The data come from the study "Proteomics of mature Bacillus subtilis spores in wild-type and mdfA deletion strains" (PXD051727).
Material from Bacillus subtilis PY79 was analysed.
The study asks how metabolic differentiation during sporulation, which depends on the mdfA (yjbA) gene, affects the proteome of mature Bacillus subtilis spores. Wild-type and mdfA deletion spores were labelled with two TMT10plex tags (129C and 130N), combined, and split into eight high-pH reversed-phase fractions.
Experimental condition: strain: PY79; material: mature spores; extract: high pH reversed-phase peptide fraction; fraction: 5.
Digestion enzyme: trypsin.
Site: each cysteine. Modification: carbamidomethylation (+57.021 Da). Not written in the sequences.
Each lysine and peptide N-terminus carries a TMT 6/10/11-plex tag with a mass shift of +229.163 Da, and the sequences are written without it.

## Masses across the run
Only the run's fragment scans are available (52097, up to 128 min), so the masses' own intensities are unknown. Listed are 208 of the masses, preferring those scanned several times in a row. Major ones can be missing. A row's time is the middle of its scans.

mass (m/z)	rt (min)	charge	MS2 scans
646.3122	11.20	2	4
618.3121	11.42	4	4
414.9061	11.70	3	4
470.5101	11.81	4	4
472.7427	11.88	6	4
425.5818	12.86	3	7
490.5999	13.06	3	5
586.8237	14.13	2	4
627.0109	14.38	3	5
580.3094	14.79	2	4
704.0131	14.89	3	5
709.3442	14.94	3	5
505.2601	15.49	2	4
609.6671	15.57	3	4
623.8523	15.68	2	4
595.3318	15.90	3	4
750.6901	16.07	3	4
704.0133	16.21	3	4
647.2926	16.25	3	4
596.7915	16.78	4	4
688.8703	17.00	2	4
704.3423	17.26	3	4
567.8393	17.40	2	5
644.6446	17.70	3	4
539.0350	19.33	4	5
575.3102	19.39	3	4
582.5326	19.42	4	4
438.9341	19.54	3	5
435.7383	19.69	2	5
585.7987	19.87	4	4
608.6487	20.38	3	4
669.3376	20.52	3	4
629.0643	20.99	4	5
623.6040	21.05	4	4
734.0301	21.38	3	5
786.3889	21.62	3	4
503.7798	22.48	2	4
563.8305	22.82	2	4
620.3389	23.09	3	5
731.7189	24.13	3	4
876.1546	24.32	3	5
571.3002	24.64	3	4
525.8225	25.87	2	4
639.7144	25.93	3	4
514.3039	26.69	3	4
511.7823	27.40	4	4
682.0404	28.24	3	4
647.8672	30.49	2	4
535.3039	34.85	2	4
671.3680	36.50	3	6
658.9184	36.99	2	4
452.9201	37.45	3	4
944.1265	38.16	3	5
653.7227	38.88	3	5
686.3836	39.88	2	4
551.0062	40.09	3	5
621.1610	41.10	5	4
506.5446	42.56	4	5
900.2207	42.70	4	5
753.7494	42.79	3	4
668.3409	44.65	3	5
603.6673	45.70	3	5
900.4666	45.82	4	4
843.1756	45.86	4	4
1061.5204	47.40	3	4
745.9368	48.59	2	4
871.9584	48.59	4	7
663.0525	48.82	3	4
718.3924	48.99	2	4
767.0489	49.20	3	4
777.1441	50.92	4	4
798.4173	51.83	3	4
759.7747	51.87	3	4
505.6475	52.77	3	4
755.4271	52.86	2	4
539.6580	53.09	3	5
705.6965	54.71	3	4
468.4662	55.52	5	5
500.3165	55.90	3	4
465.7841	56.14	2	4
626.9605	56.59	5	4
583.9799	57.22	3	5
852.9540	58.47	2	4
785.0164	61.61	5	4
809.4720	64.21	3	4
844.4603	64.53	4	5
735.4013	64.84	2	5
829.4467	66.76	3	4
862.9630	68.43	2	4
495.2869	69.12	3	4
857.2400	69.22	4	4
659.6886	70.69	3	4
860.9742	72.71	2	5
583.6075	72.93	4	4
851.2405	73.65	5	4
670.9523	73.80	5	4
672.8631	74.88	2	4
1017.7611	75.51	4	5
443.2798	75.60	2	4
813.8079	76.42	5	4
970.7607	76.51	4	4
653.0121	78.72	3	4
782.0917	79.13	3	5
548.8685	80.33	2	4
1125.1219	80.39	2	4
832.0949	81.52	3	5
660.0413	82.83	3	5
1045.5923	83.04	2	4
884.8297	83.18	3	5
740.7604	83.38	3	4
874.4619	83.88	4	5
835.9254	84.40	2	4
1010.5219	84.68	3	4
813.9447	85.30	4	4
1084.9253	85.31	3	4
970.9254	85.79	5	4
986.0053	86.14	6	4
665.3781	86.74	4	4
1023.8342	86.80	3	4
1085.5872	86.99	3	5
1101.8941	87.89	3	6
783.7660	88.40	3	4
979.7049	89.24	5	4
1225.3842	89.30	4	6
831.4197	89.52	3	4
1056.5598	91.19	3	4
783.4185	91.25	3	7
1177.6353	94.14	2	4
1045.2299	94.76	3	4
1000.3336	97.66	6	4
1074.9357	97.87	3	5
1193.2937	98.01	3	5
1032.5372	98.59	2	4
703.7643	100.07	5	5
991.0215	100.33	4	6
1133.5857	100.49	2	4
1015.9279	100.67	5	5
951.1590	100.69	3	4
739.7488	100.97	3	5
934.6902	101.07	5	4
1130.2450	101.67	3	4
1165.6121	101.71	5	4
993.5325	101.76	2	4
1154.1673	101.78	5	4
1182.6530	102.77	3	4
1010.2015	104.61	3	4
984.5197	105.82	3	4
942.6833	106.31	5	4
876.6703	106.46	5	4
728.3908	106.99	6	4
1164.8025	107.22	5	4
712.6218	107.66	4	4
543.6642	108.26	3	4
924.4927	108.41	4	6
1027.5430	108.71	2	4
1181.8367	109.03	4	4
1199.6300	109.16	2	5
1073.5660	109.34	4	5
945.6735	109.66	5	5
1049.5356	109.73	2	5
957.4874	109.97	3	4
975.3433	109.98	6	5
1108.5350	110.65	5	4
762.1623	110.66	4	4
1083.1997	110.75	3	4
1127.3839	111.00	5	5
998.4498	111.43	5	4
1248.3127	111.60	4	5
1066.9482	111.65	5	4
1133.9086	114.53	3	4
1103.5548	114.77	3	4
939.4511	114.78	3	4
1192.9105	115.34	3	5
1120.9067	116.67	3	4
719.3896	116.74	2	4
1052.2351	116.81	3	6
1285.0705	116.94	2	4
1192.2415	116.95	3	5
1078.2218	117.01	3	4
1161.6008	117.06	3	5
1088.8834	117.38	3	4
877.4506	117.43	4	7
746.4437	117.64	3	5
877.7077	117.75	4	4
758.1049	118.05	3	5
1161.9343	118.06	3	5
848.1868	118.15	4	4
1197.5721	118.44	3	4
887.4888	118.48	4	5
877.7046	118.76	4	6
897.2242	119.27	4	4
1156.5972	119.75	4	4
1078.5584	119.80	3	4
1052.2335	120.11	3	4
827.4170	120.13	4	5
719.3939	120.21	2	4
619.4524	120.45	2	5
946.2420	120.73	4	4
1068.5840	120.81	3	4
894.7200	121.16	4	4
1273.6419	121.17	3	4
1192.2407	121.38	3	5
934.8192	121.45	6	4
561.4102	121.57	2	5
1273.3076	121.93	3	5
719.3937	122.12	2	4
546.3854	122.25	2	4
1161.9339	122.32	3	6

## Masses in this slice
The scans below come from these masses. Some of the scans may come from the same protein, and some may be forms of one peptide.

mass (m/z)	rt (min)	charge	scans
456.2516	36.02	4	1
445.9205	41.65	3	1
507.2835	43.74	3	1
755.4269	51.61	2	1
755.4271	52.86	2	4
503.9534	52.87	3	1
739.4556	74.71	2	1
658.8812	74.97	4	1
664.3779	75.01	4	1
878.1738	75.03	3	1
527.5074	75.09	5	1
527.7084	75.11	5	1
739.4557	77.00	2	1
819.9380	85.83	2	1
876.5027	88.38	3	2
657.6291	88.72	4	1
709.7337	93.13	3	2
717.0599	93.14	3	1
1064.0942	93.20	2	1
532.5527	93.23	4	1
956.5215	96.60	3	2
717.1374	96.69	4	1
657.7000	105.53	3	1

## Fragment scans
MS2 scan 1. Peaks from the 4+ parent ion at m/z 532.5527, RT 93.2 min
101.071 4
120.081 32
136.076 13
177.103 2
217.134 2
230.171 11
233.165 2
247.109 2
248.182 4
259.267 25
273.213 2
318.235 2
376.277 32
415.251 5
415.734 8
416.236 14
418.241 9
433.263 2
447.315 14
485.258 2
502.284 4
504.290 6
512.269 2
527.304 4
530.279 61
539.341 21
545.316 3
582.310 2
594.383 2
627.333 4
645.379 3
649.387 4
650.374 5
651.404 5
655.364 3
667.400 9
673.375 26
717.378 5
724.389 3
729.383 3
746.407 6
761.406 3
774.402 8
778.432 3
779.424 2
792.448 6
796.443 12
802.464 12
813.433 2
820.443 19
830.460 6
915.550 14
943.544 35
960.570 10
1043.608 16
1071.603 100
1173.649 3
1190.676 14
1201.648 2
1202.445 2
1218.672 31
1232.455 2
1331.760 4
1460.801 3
Fragment assignments: 376.277 = y1 | 539.341 = y2 | 667.400 = y3 | 796.443 = y4 | 717.378 = b4 | 830.460 = b5 | 415.734 = b5^2 | 943.544 = b6 | 1071.603 = b7 | 1218.672 = b8 | 1331.760 = b9 | 1460.801 = b10 | 649.387 = y3-H2O | 650.374 = y3-NH3 | 778.432 = y4-H2O | 779.424 = y4-NH3 | 813.433 = b5-NH3 | 527.304 = b7-H2O^2 | 1201.648 = b8-NH3 | 802.464 = a5 | 915.550 = a6 | 1043.608 = a7 | 1190.676 = a8 | 101.071 = Q immonium | 120.081 = F immonium | 136.076 = Y immonium | 230.171 = cleaved tag
Top candidate: RDESIIQFIEQYK (confidence 99%)

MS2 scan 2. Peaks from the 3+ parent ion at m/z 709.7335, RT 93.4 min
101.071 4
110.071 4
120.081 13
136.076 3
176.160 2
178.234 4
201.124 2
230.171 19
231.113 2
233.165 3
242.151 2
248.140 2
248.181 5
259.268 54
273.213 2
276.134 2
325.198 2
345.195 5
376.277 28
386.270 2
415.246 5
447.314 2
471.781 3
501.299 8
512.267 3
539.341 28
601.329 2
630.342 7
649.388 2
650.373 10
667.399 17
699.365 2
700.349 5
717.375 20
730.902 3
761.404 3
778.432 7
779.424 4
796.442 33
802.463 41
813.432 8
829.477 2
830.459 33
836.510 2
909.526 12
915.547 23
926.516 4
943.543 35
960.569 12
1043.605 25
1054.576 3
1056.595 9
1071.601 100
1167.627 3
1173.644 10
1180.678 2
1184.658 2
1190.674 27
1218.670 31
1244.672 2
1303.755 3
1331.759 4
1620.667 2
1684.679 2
The same neutral mass as scan 1, at another charge and at about the same time. Recurring here: that scan's b6, b7, b8, b9, y1, y2, y3 and y4.
Fragment assignments: 376.277 = y1 | 539.341 = y2 | 667.399 = y3 | 796.442 = y4 | 909.526 = y5 | 1056.595 = y6 | 1184.658 = y7 | 386.270 = b1 | 501.299 = b2 | 630.342 = b3 | 717.375 = b4 | 830.459 = b5 | 943.543 = b6 | 1071.601 = b7 | 1218.670 = b8 | 1331.759 = b9 | 730.902 = b10^2 | 649.388 = y3-H2O | 650.373 = y3-NH3 | 778.432 = y4-H2O | 1167.627 = y7-NH3 | 242.151 = b2-H2O^2 | 699.365 = b4-H2O | 700.349 = b4-NH3 | 813.432 = b5-NH3 | 926.516 = b6-NH3 | 1054.576 = b7-NH3 | 601.329 = b8-NH3^2 | 802.463 = a5 | 915.547 = a6 | 1043.605 = a7 | 1190.674 = a8 | 1303.755 = a9 | 201.124 = internal SI | 248.140 = internal QF-CO | 276.134 = internal QF | 101.071 = Q immonium | 120.081 = F immonium | 136.076 = Y immonium | 230.171 = cleaved tag
Top candidate: RDESIIQFIEQYK (confidence 99%)

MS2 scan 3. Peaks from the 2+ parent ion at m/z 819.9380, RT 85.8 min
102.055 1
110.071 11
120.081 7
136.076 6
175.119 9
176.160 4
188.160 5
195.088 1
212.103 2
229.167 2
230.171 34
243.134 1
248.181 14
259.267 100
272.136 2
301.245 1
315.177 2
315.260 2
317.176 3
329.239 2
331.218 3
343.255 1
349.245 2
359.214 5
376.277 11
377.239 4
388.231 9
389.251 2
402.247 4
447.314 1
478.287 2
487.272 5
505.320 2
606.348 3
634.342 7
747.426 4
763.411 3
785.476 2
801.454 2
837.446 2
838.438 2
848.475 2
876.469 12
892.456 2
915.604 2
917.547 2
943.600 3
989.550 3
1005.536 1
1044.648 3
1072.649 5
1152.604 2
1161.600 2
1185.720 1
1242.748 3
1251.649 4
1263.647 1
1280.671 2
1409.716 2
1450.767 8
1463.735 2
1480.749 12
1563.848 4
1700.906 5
Fragment assignments: 175.119 = y1 | 388.231 = y3 | 763.411 = y6 | 892.456 = y7 | 1005.536 = y8 | 1152.604 = y9 | 1280.671 = y10 | 359.214 = b1 | 487.272 = b2 | 634.342 = b3 | 747.426 = b4 | 876.469 = b5 | 989.550 = b6 | 1251.649 = b8 | 272.136 = y2-NH3 | 1263.647 = y10-NH3 | 331.218 = a1 | 606.348 = a3 | 848.475 = a5 | 102.055 = E immonium | 120.081 = F immonium | 230.171 = cleaved tag
Top candidate: EQFIEIFDVNR (confidence 99%)

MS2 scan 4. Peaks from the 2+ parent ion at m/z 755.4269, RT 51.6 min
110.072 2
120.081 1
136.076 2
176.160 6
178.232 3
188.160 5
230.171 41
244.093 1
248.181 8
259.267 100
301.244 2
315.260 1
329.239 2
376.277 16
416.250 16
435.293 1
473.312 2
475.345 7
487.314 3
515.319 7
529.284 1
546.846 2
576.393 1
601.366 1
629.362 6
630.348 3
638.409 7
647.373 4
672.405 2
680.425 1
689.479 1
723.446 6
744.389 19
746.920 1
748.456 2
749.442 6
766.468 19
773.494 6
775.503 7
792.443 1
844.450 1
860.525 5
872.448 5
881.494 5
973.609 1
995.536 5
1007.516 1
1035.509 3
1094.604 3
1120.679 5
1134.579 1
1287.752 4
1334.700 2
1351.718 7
Fragment assignments: 376.277 = y1 | 475.345 = y2 | 638.409 = y3 | 766.468 = y4 | 881.494 = y5 | 995.536 = y6 | 1094.604 = y7 | 416.250 = b1 | 515.319 = b2 | 629.362 = b3 | 744.389 = b4 | 872.448 = b5 | 1035.509 = b6 | 1134.579 = b7 | 748.456 = y4-H2O | 749.442 = y4-NH3 | 601.366 = a3 | 844.450 = a5 | 1007.516 = a6 | 746.920 = p-NH3^2 | 136.076 = Y immonium | 230.171 = cleaved tag
Top candidate: WVNN[Deamidated]QYVK (confidence 99%)

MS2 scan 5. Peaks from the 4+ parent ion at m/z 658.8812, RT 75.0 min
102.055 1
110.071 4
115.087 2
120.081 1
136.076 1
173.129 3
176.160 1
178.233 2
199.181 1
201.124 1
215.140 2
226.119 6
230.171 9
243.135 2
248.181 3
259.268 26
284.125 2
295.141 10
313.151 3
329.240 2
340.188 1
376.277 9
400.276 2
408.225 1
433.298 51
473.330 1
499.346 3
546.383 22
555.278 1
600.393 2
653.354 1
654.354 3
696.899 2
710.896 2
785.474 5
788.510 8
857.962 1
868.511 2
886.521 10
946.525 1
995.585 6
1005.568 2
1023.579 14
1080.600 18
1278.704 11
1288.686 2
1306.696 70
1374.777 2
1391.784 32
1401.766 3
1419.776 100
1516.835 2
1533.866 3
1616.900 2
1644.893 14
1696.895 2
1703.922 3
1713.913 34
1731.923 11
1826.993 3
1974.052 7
Fragment assignments: 376.277 = y1 | 433.298 = y2 | 546.383 = y3 | 788.510 = y5 | 329.240 = b1 | 400.276 = b2 | 499.346 = b3 | 600.393 = b4 | 785.474 = b6 | 886.521 = b7 | 1023.579 = b8 | 1080.600 = b9 | 1306.696 = b11 | 1419.776 = b12 | 1516.835 = b13 | 1644.893 = b14 | 1731.923 = b15 | 1974.052 = b17 | 868.511 = b7-H2O | 1005.568 = b8-H2O | 1288.686 = b11-H2O | 1401.766 = b12-H2O | 1713.913 = b15-H2O | 1826.993 = b16-H2O | 995.585 = a8 | 1278.704 = a11 | 1391.784 = a12 | 1616.900 = a14 | 1703.922 = a15 | 173.129 = internal VT-CO | 201.124 = internal VT | 215.140 = internal EL-CO | 226.119 = internal PQ | 243.135 = internal EL | 284.125 = internal GPE | 295.141 = internal PQS-H2O | 313.151 = internal PQS | 340.188 = internal PEL | 555.278 = internal PQSIE | 102.055 = E immonium | 110.071 = H immonium | 230.171 = cleaved tag
Top candidate: VAVTGQTHGPELPQSIELIGK (confidence 99%)

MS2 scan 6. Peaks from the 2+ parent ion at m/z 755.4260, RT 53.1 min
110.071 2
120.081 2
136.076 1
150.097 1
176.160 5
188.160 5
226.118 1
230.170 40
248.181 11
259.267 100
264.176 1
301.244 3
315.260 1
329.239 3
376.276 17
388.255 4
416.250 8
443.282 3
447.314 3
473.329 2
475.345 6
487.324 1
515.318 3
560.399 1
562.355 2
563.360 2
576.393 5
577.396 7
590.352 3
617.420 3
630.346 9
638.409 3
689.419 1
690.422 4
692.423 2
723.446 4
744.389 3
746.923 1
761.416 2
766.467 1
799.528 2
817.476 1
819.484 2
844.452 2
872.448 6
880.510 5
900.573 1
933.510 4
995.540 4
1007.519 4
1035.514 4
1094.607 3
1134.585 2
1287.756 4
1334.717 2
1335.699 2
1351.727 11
The same precursor as scan 4. A modification may sit on another residue here, which would move the fragments between the two sites. Recurring here: scan 4's b6, b7, y1, y2, y3, y4, y6 and y7.
Fragment assignments: 376.276 = y1 | 475.345 = y2 | 638.409 = y3 | 766.467 = y4 | 880.510 = y5 | 995.540 = y6 | 1094.607 = y7 | 416.250 = b1 | 515.318 = b2 | 630.346 = b3 | 744.389 = b4 | 872.448 = b5 | 1035.514 = b6 | 1134.585 = b7 | 388.255 = a1 | 487.324 = a2 | 844.452 = a5 | 1007.519 = a6 | 136.076 = Y immonium | 230.170 = cleaved tag
Top candidate: WVN[Deamidated]NQYVK (confidence 99%)

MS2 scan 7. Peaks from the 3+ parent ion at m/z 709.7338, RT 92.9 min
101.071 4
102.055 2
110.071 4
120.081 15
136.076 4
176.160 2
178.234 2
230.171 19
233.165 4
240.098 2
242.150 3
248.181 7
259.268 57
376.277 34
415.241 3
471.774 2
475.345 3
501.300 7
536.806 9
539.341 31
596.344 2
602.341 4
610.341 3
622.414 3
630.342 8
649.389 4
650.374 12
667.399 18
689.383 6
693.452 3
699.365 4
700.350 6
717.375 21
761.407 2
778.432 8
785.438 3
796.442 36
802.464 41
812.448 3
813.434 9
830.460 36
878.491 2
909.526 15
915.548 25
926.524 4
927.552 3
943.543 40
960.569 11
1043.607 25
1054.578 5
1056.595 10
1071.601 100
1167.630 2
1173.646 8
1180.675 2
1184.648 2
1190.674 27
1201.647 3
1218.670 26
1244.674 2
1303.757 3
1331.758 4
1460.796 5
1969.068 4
Same precursor as scan 2. Recurring here: scan 2's b9, y1, y2, y3, y4, y5, y6 and y7.
Fragment assignments: 376.277 = y1 | 539.341 = y2 | 667.399 = y3 | 796.442 = y4 | 909.526 = y5 | 1056.595 = y6 | 1184.648 = y7 | 501.300 = b2 | 630.342 = b3 | 717.375 = b4 | 830.460 = b5 | 943.543 = b6 | 1071.601 = b7 | 1218.670 = b8 | 1331.758 = b9 | 1460.796 = b10 | 649.389 = y3-H2O | 650.374 = y3-NH3 | 778.432 = y4-H2O | 1167.630 = y7-NH3 | 242.150 = b2-H2O^2 | 699.365 = b4-H2O | 700.350 = b4-NH3 | 812.448 = b5-H2O | 813.434 = b5-NH3 | 926.524 = b6-NH3 | 1054.578 = b7-NH3 | 1201.647 = b8-NH3 | 689.383 = a4 | 802.464 = a5 | 915.548 = a6 | 1043.607 = a7 | 1190.674 = a8 | 1303.757 = a9 | 101.071 = Q immonium | 102.055 = E immonium | 120.081 = F immonium | 136.076 = Y immonium | 230.171 = cleaved tag
Top candidate: RDESIIQFIEQYK (confidence 99%)

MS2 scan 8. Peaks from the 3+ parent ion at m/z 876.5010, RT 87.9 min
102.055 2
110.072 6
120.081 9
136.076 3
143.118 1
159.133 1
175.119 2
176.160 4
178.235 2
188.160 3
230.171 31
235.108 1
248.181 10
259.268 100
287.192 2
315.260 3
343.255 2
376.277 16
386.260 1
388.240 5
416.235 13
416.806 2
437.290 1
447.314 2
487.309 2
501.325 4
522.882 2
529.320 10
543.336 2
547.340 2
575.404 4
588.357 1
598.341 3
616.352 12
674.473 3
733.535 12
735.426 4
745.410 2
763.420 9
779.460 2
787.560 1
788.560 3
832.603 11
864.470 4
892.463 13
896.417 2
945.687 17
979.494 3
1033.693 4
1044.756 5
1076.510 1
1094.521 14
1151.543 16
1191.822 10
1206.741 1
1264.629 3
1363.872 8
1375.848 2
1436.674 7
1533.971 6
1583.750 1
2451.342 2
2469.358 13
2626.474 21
Fragment assignments: 376.277 = y1 | 733.535 = y2 | 832.603 = y3 | 416.806 = y3^2 | 945.687 = y4 | 1044.756 = y5 | 522.882 = y5^2 | 1191.822 = y6 | 1363.872 = y8 | 1533.971 = y10 | 287.192 = b1 | 416.235 = b2 | 529.320 = b3 | 616.352 = b4 | 763.420 = b5 | 892.463 = b6 | 979.494 = b7 | 1094.521 = b8 | 1151.543 = b9 | 1264.629 = b10 | 1436.674 = b12 | 1583.750 = b13 | 598.341 = b4-H2O | 745.410 = b5-H2O | 1076.510 = b8-H2O | 388.240 = a2 | 501.325 = a3 | 588.357 = a4 | 735.426 = a5 | 864.470 = a6 | 235.108 = internal SF | 102.055 = E immonium | 120.081 = F immonium | 230.171 = cleaved tag
Top candidate: GEISFESDGIGDFVIVKK (confidence 99%)

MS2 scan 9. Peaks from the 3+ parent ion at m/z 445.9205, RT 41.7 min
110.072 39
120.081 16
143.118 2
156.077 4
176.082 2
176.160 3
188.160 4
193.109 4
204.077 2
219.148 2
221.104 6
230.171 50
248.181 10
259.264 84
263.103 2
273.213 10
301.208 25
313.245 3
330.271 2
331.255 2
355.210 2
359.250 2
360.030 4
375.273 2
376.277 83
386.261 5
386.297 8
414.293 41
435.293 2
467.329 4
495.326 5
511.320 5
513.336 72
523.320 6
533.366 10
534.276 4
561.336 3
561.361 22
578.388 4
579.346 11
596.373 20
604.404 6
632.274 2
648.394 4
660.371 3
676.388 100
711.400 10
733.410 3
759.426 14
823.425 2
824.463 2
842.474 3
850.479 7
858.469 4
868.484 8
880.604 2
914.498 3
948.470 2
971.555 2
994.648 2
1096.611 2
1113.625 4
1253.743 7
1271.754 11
Fragment assignments: 376.277 = y1 | 513.336 = y2 | 660.371 = y3 | 301.208 = b1 | 414.293 = b2 | 561.361 = b3 | 676.388 = b4 | 823.425 = b5 | 359.250 = y1-NH3 | 495.326 = y2-H2O | 596.373 = y3-CH4SO | 711.400 = y4-CH4SO | 858.469 = y5-CH4SO | 971.555 = y6-CH4SO | 759.426 = b5-CH4SO | 273.213 = a1 | 386.297 = a2 | 533.366 = a3 | 648.394 = a4 | 263.103 = internal FD | 110.072 = H immonium | 120.081 = F immonium | 230.171 = cleaved tag
Top candidate: ALFDM[Oxidation]HK (confidence 99%)

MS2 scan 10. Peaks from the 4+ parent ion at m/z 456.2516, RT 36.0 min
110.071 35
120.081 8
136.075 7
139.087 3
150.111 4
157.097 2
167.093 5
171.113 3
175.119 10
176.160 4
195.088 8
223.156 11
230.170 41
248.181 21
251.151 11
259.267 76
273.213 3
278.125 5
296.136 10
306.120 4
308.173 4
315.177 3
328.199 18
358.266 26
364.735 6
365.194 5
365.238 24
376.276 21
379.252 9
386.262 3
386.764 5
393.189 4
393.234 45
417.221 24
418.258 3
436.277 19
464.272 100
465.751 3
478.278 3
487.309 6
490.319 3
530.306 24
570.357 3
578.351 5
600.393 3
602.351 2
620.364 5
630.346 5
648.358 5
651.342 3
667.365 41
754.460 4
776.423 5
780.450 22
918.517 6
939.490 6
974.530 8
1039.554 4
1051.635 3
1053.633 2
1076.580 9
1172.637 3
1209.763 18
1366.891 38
Fragment assignments: 175.119 = y1 | 417.221 = y4 | 530.306 = y5 | 667.365 = y6 | 780.450 = y7 | 974.530 = y9 | 1172.637 = y11 | 393.234 = b1 | 464.272 = b2 | 648.358 = b4 | 365.238 = a1 | 436.277 = a2 | 620.364 = a4 | 167.093 = internal GH-CO | 171.113 = internal IG | 195.088 = internal GH | 223.156 = internal HL-CO | 251.151 = internal HL | 278.125 = internal TGH-H2O | 296.136 = internal TGH | 308.173 = internal GHL | 393.189 = internal PTGH | 110.071 = H immonium | 136.075 = Y immonium | 230.170 = cleaved tag
Top candidate: YAPSPTGHLHIGNAR via the M+2 peak (confidence 99%)

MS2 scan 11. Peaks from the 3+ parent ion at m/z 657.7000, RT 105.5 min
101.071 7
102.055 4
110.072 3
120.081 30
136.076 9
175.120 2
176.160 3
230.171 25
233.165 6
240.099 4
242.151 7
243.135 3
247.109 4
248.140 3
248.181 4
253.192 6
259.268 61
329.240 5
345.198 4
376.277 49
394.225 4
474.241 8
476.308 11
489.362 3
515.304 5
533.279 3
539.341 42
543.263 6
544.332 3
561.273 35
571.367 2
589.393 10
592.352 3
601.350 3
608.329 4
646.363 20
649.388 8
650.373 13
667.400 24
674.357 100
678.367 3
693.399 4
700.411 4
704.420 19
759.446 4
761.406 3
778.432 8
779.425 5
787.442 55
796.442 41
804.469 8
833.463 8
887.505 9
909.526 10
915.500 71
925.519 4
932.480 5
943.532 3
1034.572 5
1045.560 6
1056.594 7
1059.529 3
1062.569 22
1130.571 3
Relative to scan 2, the neutral mass is about 156.10 Da lighter. Recurring here: that scan's y1, y2, y3, y4, y5 and y6. Shifted by that mass: that scan's b2 to 345.198 (b1 here), b3 to 474.241 (b2 here), b4 to 561.273 (b3 here), b5 to 674.357 (b4 here), b6 to 787.442 (b5 here).
Fragment assignments: 376.277 = y1 | 539.341 = y2 | 667.400 = y3 | 796.442 = y4 | 909.526 = y5 | 1056.594 = y6 | 345.198 = b1 | 474.241 = b2 | 561.273 = b3 | 674.357 = b4 | 787.442 = b5 | 915.500 = b6 | 1062.569 = b7 | 649.388 = y3-H2O | 650.373 = y3-NH3 | 778.432 = y4-H2O | 543.263 = b3-H2O | 533.279 = a3 | 646.363 = a4 | 759.446 = a5 | 887.505 = a6 | 1034.572 = a7 | 242.151 = internal IQ | 243.135 = internal IE | 101.071 = Q immonium | 102.055 = E immonium | 120.081 = F immonium | 136.076 = Y immonium | 230.171 = cleaved tag
Top candidate: DESIIQFIEQYK (confidence 99%)

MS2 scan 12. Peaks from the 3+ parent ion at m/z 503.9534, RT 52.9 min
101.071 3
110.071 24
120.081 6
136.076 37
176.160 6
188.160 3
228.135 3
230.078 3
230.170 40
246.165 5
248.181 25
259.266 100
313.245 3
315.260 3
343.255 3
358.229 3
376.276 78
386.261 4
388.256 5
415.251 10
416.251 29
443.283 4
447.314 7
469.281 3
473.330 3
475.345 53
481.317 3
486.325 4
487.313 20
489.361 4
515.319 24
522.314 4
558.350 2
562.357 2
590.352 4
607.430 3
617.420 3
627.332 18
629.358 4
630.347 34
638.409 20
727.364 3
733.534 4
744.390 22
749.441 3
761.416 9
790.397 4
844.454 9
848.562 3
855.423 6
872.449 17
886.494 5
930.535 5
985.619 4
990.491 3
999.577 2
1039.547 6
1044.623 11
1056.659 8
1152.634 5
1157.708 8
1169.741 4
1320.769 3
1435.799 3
Same neutral mass as scan 4, at another charge. A modification may sit on another residue here, which would move the fragments between the two sites. Recurring here: scan 4's b1, b2, b4, b5, y1, y2 and y3.
Fragment assignments: 376.276 = y1 | 475.345 = y2 | 638.409 = y3 | 416.251 = b1 | 515.319 = b2 | 630.347 = b3 | 744.390 = b4 | 872.449 = b5 | 749.441 = y4-NH3 | 727.364 = b4-NH3 | 855.423 = b5-NH3 | 388.256 = a1 | 844.454 = a5 | 230.078 = internal N[Deamidated]N | 101.071 = Q immonium | 136.076 = Y immonium | 230.170 = cleaved tag
Top candidate: WVN[Deamidated]NQYVK (confidence 90%); alternatively WVNN[Deamidated]QYVK (confidence 10%)

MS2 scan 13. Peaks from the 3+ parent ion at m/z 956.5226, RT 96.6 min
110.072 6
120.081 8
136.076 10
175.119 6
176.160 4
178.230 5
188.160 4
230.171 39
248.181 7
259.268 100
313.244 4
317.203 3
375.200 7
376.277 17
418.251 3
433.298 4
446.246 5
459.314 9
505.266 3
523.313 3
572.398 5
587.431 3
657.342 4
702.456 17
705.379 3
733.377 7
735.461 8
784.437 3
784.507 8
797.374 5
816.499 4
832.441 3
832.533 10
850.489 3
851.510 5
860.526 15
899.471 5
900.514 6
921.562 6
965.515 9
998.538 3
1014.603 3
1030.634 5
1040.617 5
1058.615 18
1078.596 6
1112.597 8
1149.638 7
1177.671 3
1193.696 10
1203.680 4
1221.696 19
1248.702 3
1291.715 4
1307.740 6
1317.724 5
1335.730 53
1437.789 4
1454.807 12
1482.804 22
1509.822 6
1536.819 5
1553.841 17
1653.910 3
Fragment assignments: 376.277 = y1 | 523.313 = y2 | 587.431 = b1 | 702.456 = b2 | 860.526 = b4 | 1221.696 = b7 | 1335.730 = b8 | 1482.804 = b9 | 1553.841 = b10 | 459.314 = y2-CH4SO | 572.398 = y3-CH4SO | 735.461 = y4-CH4SO | 850.489 = y5-CH4SO | 965.515 = y6-CH4SO | 1078.596 = y7-CH4SO | 1149.638 = y8-CH4SO | 1248.702 = y9-CH4SO | 1040.617 = b6-H2O | 1203.680 = b7-H2O | 1317.724 = b8-H2O | 1536.819 = b10-NH3 | 832.533 = a4 | 1193.696 = a7 | 1307.740 = a8 | 1454.807 = a9 | 120.081 = F immonium | 136.076 = Y immonium | 230.171 = cleaved tag
Top candidate: KDGTPTYNFAVAIDDYLM[Oxidation]K via the M+2 peak (confidence 99%)

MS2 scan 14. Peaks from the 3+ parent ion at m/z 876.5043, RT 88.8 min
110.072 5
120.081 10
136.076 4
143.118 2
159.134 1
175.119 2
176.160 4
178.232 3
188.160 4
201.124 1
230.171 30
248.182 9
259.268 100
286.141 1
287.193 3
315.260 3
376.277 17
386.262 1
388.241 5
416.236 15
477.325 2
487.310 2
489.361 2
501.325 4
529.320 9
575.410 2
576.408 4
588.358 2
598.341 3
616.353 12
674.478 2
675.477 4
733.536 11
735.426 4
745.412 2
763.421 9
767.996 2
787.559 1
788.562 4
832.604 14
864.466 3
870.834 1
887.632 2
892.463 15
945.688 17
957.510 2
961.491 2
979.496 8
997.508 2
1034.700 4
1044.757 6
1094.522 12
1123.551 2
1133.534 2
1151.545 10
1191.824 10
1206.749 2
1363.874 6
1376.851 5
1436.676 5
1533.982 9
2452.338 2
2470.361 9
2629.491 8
Same precursor as scan 8. Recurring here: scan 8's y1, y2, y3, y4, y5, y6, y8 and y10.
Fragment assignments: 376.277 = y1 | 733.536 = y2 | 832.604 = y3 | 945.688 = y4 | 1044.757 = y5 | 1191.824 = y6 | 1363.874 = y8 | 1533.982 = y10 | 287.193 = b1 | 416.236 = b2 | 529.320 = b3 | 616.353 = b4 | 763.421 = b5 | 892.463 = b6 | 979.496 = b7 | 1094.522 = b8 | 1151.545 = b9 | 1436.676 = b12 | 598.341 = b4-H2O | 745.412 = b5-H2O | 961.491 = b7-H2O | 1133.534 = b9-H2O | 388.241 = a2 | 501.325 = a3 | 588.358 = a4 | 735.426 = a5 | 864.466 = a6 | 1123.551 = a9 | 870.834 = p-NH3^3 | 201.124 = internal IS | 286.141 = internal DGI | 120.081 = F immonium | 230.171 = cleaved tag
Top candidate: GEISFESDGIGDFVIVKK (confidence 99%)

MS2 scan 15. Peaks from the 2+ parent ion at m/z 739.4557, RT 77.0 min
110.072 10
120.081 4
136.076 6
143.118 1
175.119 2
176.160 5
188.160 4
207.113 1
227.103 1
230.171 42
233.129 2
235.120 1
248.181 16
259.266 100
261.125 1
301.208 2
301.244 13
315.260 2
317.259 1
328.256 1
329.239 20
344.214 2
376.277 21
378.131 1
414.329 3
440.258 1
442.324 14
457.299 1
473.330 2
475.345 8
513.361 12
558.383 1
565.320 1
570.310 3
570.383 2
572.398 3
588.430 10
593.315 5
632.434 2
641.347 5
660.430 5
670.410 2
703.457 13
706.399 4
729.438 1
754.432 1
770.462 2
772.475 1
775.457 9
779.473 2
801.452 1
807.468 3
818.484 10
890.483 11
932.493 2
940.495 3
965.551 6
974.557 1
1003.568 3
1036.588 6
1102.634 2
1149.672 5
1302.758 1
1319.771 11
Fragment assignments: 376.277 = y1 | 475.345 = y2 | 588.430 = y3 | 703.457 = y4 | 818.484 = y5 | 965.551 = y6 | 1036.588 = y7 | 1149.672 = y8 | 329.239 = b1 | 442.324 = b2 | 513.361 = b3 | 660.430 = b4 | 775.457 = b5 | 890.483 = b6 | 1003.568 = b7 | 1102.634 = b8 | 801.452 = y5-NH3 | 301.244 = a1 | 414.329 = a2 | 632.434 = a4 | 378.131 = internal FN[Deamidated]D | 120.081 = F immonium | 230.171 = cleaved tag
Top candidate: VIAFN[Deamidated]DIVK (confidence 99%)

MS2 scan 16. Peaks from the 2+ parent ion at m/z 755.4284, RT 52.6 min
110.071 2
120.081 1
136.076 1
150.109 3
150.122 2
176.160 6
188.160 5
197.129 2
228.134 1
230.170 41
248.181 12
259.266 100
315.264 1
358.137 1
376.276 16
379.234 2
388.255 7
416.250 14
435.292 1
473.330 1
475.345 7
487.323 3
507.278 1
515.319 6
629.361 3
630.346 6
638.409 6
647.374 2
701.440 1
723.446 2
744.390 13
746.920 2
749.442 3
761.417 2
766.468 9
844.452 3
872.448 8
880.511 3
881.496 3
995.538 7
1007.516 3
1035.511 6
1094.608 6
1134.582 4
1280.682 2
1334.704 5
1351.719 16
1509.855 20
The same precursor as scan 4. Shared peaks include that scan's b7, y1, y2, y3, y4, y5, y6 and y7.
Fragment assignments: 376.276 = y1 | 475.345 = y2 | 638.409 = y3 | 766.468 = y4 | 881.496 = y5 | 995.538 = y6 | 1094.608 = y7 | 416.250 = b1 | 515.319 = b2 | 629.361 = b3 | 744.390 = b4 | 872.448 = b5 | 1035.511 = b6 | 1134.582 = b7 | 749.442 = y4-NH3 | 388.255 = a1 | 487.323 = a2 | 844.452 = a5 | 1007.516 = a6 | 746.920 = p-NH3^2 | 1509.855 = p | 358.137 = internal NN[Deamidated]Q | 136.076 = Y immonium | 230.170 = cleaved tag
Top candidate: WVNN[Deamidated]QYVK (confidence 65%); alternatively WVN[Deamidated]NQYVK (confidence 30%)

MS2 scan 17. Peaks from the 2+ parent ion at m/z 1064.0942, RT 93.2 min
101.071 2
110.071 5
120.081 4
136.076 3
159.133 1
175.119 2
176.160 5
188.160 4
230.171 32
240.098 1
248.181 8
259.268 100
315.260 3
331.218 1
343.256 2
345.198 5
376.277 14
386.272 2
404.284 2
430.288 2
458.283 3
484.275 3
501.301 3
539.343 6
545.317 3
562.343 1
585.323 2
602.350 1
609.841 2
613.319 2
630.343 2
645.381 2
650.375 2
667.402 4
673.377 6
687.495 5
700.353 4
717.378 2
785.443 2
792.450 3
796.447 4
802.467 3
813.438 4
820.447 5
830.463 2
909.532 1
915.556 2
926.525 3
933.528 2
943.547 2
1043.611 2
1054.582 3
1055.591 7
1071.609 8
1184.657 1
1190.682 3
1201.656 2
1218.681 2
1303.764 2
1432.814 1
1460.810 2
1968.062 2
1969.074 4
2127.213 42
The same neutral mass as scan 2, at another charge and at about the same time. The peaks in common include that scan's b7, b8, y1, y2, y3, y4, y5 and y7.
Fragment assignments: 376.277 = y1 | 539.343 = y2 | 667.402 = y3 | 796.447 = y4 | 909.532 = y5 | 1184.657 = y7 | 386.272 = b1 | 501.301 = b2 | 630.343 = b3 | 717.378 = b4 | 830.463 = b5 | 943.547 = b6 | 1071.609 = b7 | 1218.681 = b8 | 609.841 = b8^2 | 1460.810 = b10 | 650.375 = y3-NH3 | 484.275 = b2-NH3 | 613.319 = b3-NH3 | 700.353 = b4-NH3 | 813.438 = b5-NH3 | 926.525 = b6-NH3 | 1054.582 = b7-NH3 | 1201.656 = b8-NH3 | 602.350 = a3 | 802.467 = a5 | 915.556 = a6 | 1043.611 = a7 | 1190.682 = a8 | 1432.814 = a10 | 1055.591 = p-NH3^2 | 2127.213 = p | 101.071 = Q immonium | 120.081 = F immonium | 136.076 = Y immonium | 230.171 = cleaved tag
Top candidate: RDESIIQFIEQYK (confidence 99%)

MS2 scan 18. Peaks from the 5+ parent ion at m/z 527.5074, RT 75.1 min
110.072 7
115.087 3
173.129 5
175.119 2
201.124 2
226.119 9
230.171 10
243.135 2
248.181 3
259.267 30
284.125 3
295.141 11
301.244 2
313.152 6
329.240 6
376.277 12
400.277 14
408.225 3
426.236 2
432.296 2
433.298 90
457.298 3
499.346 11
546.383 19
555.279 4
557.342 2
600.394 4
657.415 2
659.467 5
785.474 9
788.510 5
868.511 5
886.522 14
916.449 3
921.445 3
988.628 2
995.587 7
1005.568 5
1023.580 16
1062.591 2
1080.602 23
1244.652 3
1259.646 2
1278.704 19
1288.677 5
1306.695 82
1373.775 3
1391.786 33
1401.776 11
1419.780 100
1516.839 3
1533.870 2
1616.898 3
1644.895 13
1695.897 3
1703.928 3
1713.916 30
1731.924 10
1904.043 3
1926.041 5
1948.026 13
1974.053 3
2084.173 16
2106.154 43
Fragment assignments: 376.277 = y1 | 433.298 = y2 | 546.383 = y3 | 659.467 = y4 | 788.510 = y5 | 988.628 = y7 | 329.240 = b1 | 400.277 = b2 | 499.346 = b3 | 600.394 = b4 | 657.415 = b5 | 785.474 = b6 | 886.522 = b7 | 1023.580 = b8 | 1080.602 = b9 | 1306.695 = b11 | 1419.780 = b12 | 1516.839 = b13 | 1644.895 = b14 | 1731.924 = b15 | 1974.053 = b17 | 868.511 = b7-H2O | 1005.568 = b8-H2O | 1062.591 = b9-H2O | 1288.677 = b11-H2O | 1401.776 = b12-H2O | 1713.916 = b15-H2O | 301.244 = a1 | 995.587 = a8 | 1278.704 = a11 | 1391.786 = a12 | 1616.898 = a14 | 1703.928 = a15 | 173.129 = internal VT-CO | 201.124 = internal VT | 226.119 = internal PQ | 243.135 = internal EL | 284.125 = internal GPE | 295.141 = internal PQS-H2O | 313.152 = internal PQS | 426.236 = internal LPQS | 555.279 = internal PQSIE | 110.072 = H immonium | 230.171 = cleaved tag
Top candidate: VAVTGQTHGPELPQSIELIGK via the M+1 peak (confidence 99%)

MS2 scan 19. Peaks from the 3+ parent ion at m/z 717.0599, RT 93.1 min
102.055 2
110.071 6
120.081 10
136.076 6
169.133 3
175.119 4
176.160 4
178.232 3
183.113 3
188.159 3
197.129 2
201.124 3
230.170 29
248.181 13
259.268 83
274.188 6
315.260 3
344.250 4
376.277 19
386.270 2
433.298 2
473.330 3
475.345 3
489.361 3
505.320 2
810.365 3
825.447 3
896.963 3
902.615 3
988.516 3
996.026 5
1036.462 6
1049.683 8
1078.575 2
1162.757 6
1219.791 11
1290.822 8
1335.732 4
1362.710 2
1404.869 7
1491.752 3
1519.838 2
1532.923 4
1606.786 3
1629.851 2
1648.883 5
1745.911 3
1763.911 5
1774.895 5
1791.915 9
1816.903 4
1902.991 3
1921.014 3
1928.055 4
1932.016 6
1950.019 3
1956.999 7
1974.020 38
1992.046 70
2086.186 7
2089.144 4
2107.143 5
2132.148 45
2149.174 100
Fragment assignments: none made
Top candidate: not identified

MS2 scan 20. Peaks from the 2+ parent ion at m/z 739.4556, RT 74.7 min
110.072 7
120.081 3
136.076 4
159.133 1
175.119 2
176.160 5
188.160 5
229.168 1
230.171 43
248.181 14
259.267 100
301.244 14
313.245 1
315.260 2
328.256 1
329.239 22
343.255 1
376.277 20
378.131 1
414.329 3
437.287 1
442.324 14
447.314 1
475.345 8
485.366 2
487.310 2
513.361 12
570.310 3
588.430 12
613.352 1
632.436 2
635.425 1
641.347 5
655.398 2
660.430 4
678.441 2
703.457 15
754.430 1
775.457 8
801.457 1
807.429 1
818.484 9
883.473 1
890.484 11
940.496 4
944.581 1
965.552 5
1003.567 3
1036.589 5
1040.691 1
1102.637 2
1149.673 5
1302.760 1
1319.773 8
The same precursor as scan 15, but 2 min earlier. Shared peaks include that scan's y1, y2, y3, y4, y5, y6, y7 and y8.
Fragment assignments: 376.277 = y1 | 475.345 = y2 | 588.430 = y3 | 703.457 = y4 | 818.484 = y5 | 965.552 = y6 | 1036.589 = y7 | 1149.673 = y8 | 329.239 = b1 | 442.324 = b2 | 513.361 = b3 | 660.430 = b4 | 775.457 = b5 | 890.484 = b6 | 1003.567 = b7 | 1102.637 = b8 | 801.457 = y5-NH3 | 301.244 = a1 | 414.329 = a2 | 485.366 = a3 | 632.436 = a4 | 378.131 = internal FN[Deamidated]D | 120.081 = F immonium | 230.171 = cleaved tag
Top candidate: VIAFN[Deamidated]DIVK (confidence 99%)

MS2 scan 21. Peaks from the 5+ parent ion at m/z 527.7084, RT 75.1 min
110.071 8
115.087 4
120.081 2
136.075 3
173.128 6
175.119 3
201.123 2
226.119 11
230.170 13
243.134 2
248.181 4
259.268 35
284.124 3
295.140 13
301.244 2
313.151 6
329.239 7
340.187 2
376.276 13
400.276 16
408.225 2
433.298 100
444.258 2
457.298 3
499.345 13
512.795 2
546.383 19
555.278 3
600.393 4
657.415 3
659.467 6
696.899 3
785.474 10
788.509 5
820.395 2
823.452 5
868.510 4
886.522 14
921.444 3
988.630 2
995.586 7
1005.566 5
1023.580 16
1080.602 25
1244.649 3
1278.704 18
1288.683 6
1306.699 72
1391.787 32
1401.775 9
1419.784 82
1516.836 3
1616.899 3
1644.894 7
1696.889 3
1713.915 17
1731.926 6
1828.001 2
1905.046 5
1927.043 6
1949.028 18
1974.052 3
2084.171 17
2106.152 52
Fragment assignments: 376.276 = y1 | 433.298 = y2 | 546.383 = y3 | 659.467 = y4 | 788.509 = y5 | 988.630 = y7 | 329.239 = b1 | 400.276 = b2 | 499.345 = b3 | 600.393 = b4 | 657.415 = b5 | 785.474 = b6 | 886.522 = b7 | 1023.580 = b8 | 1080.602 = b9 | 1306.699 = b11 | 1419.784 = b12 | 1516.836 = b13 | 1644.894 = b14 | 1731.926 = b15 | 1974.052 = b17 | 868.510 = b7-H2O | 1005.566 = b8-H2O | 1288.683 = b11-H2O | 1401.775 = b12-H2O | 1713.915 = b15-H2O | 301.244 = a1 | 995.586 = a8 | 1278.704 = a11 | 1391.787 = a12 | 1616.899 = a14 | 173.128 = internal VT-CO | 201.123 = internal VT | 226.119 = internal PQ | 243.134 = internal EL | 284.124 = internal GPE | 295.140 = internal PQS-H2O | 313.151 = internal PQS | 340.187 = internal PEL | 555.278 = internal PQSIE | 110.071 = H immonium | 230.170 = cleaved tag
Top candidate: VAVTGQTHGPELPQSIELIGK via the M+2 peak (confidence 99%)

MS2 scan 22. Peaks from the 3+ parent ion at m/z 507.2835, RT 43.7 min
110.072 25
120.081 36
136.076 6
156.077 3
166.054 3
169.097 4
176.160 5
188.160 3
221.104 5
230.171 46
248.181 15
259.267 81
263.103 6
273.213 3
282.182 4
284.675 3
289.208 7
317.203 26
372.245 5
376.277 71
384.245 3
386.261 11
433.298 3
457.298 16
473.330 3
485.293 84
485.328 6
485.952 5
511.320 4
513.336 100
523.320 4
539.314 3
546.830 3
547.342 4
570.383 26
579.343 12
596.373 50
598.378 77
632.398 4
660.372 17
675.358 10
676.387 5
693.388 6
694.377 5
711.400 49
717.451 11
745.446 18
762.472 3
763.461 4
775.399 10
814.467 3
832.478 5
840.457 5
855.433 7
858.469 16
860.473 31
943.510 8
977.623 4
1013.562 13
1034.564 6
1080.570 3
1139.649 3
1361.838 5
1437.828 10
Relative to scan 9, this peptide measures about 184.09 Da heavier. Shared peaks include scan 9's y1, y2 and y3. Shifted by that mass: that scan's b1 to 485.293 (b3 here), b2 to 598.378 (b4 here), b3 to 745.446 (b5 here), b4 to 860.473 (b6 here).
Fragment assignments: 376.277 = y1 | 513.336 = y2 | 660.372 = y3 | 775.399 = y4 | 317.203 = b1 | 485.293 = b3 | 598.378 = b4 | 745.446 = b5 | 860.473 = b6 | 596.373 = y3-CH4SO | 711.400 = y4-CH4SO | 858.469 = y5-CH4SO | 1139.649 = y8-CH4SO | 943.510 = b7-CH4SO | 1080.570 = b8-CH4SO | 289.208 = a1 | 386.261 = a2 | 457.298 = a3 | 570.383 = a4 | 717.451 = a5 | 832.478 = a6 | 485.952 = p-CH4SO^3 | 169.097 = internal PA | 263.103 = internal FD | 282.182 = internal PAL | 110.072 = H immonium | 120.081 = F immonium | 230.171 = cleaved tag
Top candidate: SPALFDM[Oxidation]HK (confidence 99%)

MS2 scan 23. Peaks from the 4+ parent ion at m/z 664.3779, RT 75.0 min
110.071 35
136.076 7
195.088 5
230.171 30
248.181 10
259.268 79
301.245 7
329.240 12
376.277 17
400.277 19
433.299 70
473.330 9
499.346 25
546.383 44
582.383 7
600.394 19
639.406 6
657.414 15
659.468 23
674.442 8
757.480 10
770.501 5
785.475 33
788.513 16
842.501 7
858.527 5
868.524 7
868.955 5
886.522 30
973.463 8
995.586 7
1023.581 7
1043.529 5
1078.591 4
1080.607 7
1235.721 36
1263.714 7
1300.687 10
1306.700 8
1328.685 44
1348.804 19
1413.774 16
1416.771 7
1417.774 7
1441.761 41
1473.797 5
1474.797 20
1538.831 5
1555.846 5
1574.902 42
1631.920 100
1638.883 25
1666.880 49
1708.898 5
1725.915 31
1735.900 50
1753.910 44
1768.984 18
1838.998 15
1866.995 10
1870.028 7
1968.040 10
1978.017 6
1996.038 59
Compared with scan 5, this peptide measures about 21.99 Da heavier. The peaks in common include scan 5's b6, b7, b8, b9, y1, y2, y3 and y5. Shifted by that mass: that scan's b11 to 1328.685, b12 to 1441.761, b13 to 1538.831, b14 to 1666.880, b15 to 1753.910.
Fragment assignments: 376.277 = y1 | 433.299 = y2 | 546.383 = y3 | 659.468 = y4 | 788.513 = y5 | 1574.902 = y12 | 1631.920 = y13 | 1768.984 = y14 | 1870.028 = y15 | 1078.591 = y18^2 | 329.240 = b1 | 400.277 = b2 | 499.346 = b3 | 600.394 = b4 | 657.414 = b5 | 785.475 = b6 | 886.522 = b7 | 1023.581 = b8 | 1080.607 = b9 | 1328.685 = b11 | 1441.761 = b12 | 1538.831 = b13 | 1666.880 = b14 | 1753.910 = b15 | 1866.995 = b16 | 1996.038 = b17 | 770.501 = y5-H2O | 582.383 = b4-H2O | 639.406 = b5-H2O | 1735.900 = b15-H2O | 1978.017 = b17-H2O | 301.245 = a1 | 757.480 = a6 | 858.527 = a7 | 995.586 = a8 | 1300.687 = a11 | 1413.774 = a12 | 1638.883 = a14 | 1725.915 = a15 | 1838.998 = a16 | 1968.040 = a17 | 195.088 = internal HG | 110.071 = H immonium | 230.171 = cleaved tag
Top candidate: VAVTGQTHGPELPQSIELIGK with a sodium ion in place of a proton (+21.982 Da); the site is not settled (confidence 90%)

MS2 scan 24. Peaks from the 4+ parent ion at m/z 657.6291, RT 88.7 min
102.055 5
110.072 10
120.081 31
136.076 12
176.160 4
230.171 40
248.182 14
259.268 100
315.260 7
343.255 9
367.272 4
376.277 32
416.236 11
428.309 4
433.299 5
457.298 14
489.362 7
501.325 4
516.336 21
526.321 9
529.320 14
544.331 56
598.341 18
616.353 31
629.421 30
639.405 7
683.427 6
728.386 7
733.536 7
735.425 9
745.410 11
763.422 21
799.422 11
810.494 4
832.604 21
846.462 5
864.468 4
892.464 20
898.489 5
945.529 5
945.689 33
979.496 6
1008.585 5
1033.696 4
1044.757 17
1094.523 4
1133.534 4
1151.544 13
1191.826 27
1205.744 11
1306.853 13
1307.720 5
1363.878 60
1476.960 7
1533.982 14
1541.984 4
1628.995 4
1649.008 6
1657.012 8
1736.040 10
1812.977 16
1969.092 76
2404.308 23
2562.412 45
Same neutral mass as scan 14, at another charge and at about the same time. Recurring here: that scan's y1, y2, y3, y4, y5, y6, y8 and y10.
Fragment assignments: 376.277 = y1 | 733.536 = y2 | 367.272 = y2^2 | 832.604 = y3 | 945.689 = y4 | 1044.757 = y5 | 1191.826 = y6 | 1306.853 = y7 | 1363.878 = y8 | 1476.960 = y9 | 1533.982 = y10 | 1649.008 = y11 | 1736.040 = y12 | 416.236 = b2 | 529.320 = b3 | 616.353 = b4 | 763.422 = b5 | 892.464 = b6 | 979.496 = b7 | 1094.523 = b8 | 1151.544 = b9 | 598.341 = b4-H2O | 745.410 = b5-H2O | 1133.534 = b9-H2O | 501.325 = a3 | 735.425 = a5 | 864.468 = a6 | 102.055 = E immonium | 120.081 = F immonium | 230.171 = cleaved tag
Top candidate: GEISFESDGIGDFVIVKK (confidence 99%)

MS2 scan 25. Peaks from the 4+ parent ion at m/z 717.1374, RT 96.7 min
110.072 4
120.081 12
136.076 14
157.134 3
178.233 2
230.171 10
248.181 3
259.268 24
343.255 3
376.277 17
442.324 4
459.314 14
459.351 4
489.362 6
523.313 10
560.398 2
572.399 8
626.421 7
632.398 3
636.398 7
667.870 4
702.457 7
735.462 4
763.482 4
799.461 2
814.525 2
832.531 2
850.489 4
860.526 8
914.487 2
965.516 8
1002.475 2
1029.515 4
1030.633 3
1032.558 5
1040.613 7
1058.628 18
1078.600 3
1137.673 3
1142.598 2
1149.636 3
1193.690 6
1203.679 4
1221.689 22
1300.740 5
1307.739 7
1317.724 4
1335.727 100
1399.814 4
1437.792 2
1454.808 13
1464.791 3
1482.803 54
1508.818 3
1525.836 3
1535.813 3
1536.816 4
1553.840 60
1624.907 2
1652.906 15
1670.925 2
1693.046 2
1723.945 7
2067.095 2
Fragment assignments: 376.277 = y1 | 523.313 = y2 | 636.398 = y3 | 799.461 = y4 | 914.487 = y5 | 1029.515 = y6 | 1142.598 = y7 | 702.457 = b2 | 860.526 = b4 | 1058.628 = b6 | 1221.689 = b7 | 1335.727 = b8 | 1482.803 = b9 | 1553.840 = b10 | 1652.906 = b11 | 1723.945 = b12 | 2067.095 = b15 | 459.314 = y2-CH4SO | 572.399 = y3-CH4SO | 735.462 = y4-CH4SO | 850.489 = y5-CH4SO | 965.516 = y6-CH4SO | 1078.600 = y7-CH4SO | 1149.636 = y8-CH4SO | 1040.613 = b6-H2O | 1203.679 = b7-H2O | 1317.724 = b8-H2O | 1464.791 = b9-H2O | 1536.816 = b10-NH3 | 832.531 = a4 | 1030.633 = a6 | 1193.690 = a7 | 1307.739 = a8 | 1454.808 = a9 | 1525.836 = a10 | 1624.907 = a11 | 120.081 = F immonium | 136.076 = Y immonium | 230.171 = cleaved tag
Top candidate: KDGTPTYNFAVAIDDYLM[Oxidation]K (confidence 99%)
Probably co-isolated: LVWLGDDYAALNTNEDGVVYFNIHHIK, charge 5, m/z 715.78; its peaks: 442.324 = b2 | 489.362 = y2 | 626.421 = y3 | 763.482 = y4 | 1137.673 = y7 | 1300.740 = y8 | 1399.814 = y9 | 1670.925 = y12

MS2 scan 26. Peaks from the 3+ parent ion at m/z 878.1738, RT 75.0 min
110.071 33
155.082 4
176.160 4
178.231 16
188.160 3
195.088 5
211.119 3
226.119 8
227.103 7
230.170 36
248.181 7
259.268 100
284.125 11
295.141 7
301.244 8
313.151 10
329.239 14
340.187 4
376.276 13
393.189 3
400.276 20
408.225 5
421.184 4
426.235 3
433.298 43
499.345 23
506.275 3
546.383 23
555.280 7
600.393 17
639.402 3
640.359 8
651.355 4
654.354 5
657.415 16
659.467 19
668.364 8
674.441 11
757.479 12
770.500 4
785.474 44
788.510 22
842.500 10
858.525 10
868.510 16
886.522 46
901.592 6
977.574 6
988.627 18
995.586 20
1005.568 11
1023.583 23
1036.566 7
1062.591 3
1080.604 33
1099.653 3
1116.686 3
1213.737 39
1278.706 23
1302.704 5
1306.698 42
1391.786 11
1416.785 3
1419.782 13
Same neutral mass as scan 5, in a different charge state and at about the same time. The peaks in common include scan 5's b8, b9, b11, b12, y1, y2, y3 and y5.
Fragment assignments: 376.276 = y1 | 433.298 = y2 | 546.383 = y3 | 659.467 = y4 | 788.510 = y5 | 901.592 = y6 | 988.627 = y7 | 1116.686 = y8 | 1213.737 = y9 | 329.239 = b1 | 400.276 = b2 | 499.345 = b3 | 600.393 = b4 | 657.415 = b5 | 785.474 = b6 | 886.522 = b7 | 1023.583 = b8 | 1080.604 = b9 | 1306.698 = b11 | 1419.782 = b12 | 770.500 = y5-H2O | 1099.653 = y8-NH3 | 639.402 = b5-H2O | 868.510 = b7-H2O | 1005.568 = b8-H2O | 1062.591 = b9-H2O | 301.244 = a1 | 757.479 = a6 | 858.525 = a7 | 995.586 = a8 | 1278.706 = a11 | 1391.786 = a12 | 155.082 = internal GP | 195.088 = internal HG | 226.119 = internal PQ | 227.103 = internal PE | 284.125 = internal GPE | 295.141 = internal PQS-H2O | 313.151 = internal PQS | 340.187 = internal PEL | 393.189 = internal THGP | 421.184 = internal HGPE | 426.235 = internal LPQS | 555.280 = internal PQSIE | 668.364 = internal PQSIEL | 110.071 = H immonium | 230.170 = cleaved tag
Top candidate: VAVTGQTHGPELPQSIELIGK (confidence 99%)

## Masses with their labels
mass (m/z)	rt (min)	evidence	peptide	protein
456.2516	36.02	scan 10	YAPSPTGHLHIGNAR via the M+2 peak	gltX
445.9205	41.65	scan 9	ALFDM[Oxidation]HK	gltX
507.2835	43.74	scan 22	SPALFDM[Oxidation]HK	gltX
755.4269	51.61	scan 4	WVNN[Deamidated]QYVK	gltX
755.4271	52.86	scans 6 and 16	WVN[Deamidated]NQYVK	gltX
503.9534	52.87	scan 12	WVN[Deamidated]NQYVK (site uncertain)	gltX
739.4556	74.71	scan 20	VIAFN[Deamidated]DIVK	gltX
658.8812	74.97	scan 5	VAVTGQTHGPELPQSIELIGK	gltX
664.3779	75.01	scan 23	VAVTGQTHGPELPQSIELIGK plus a sodium ion in place of a proton (+21.982 Da), site not determined	gltX
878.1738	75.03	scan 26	VAVTGQTHGPELPQSIELIGK	gltX
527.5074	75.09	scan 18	VAVTGQTHGPELPQSIELIGK via the M+1 peak	gltX
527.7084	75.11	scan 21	VAVTGQTHGPELPQSIELIGK via the M+2 peak	gltX
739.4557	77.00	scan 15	VIAFN[Deamidated]DIVK	gltX
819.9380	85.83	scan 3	EQFIEIFDVNR	gltX
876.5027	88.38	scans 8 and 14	GEISFESDGIGDFVIVKK	gltX
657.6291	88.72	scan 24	GEISFESDGIGDFVIVKK	gltX
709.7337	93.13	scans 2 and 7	RDESIIQFIEQYK	gltX
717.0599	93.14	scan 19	unknown	-
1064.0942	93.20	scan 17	RDESIIQFIEQYK	gltX
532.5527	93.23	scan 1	RDESIIQFIEQYK	gltX
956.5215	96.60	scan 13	KDGTPTYNFAVAIDDYLM[Oxidation]K via the M+2 peak	gltX
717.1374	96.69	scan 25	KDGTPTYNFAVAIDDYLM[Oxidation]K	gltX
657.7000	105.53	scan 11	DESIIQFIEQYK	gltX

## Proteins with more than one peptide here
- Scans 1, 2, 3, 4, 5, 6, 7, 8, 9, 10, 11, 12, 13, 14, 15, 16, 17, 18, 20, 21, 22, 23, 24, 25 and 26: 11 peptides of Glutamate--tRNA ligase (gltX, P22250). These scans cover residues 9-23, 164-208, 256-268, 298-308, 312-320, 323-330 and 453-473 of its 483 residues.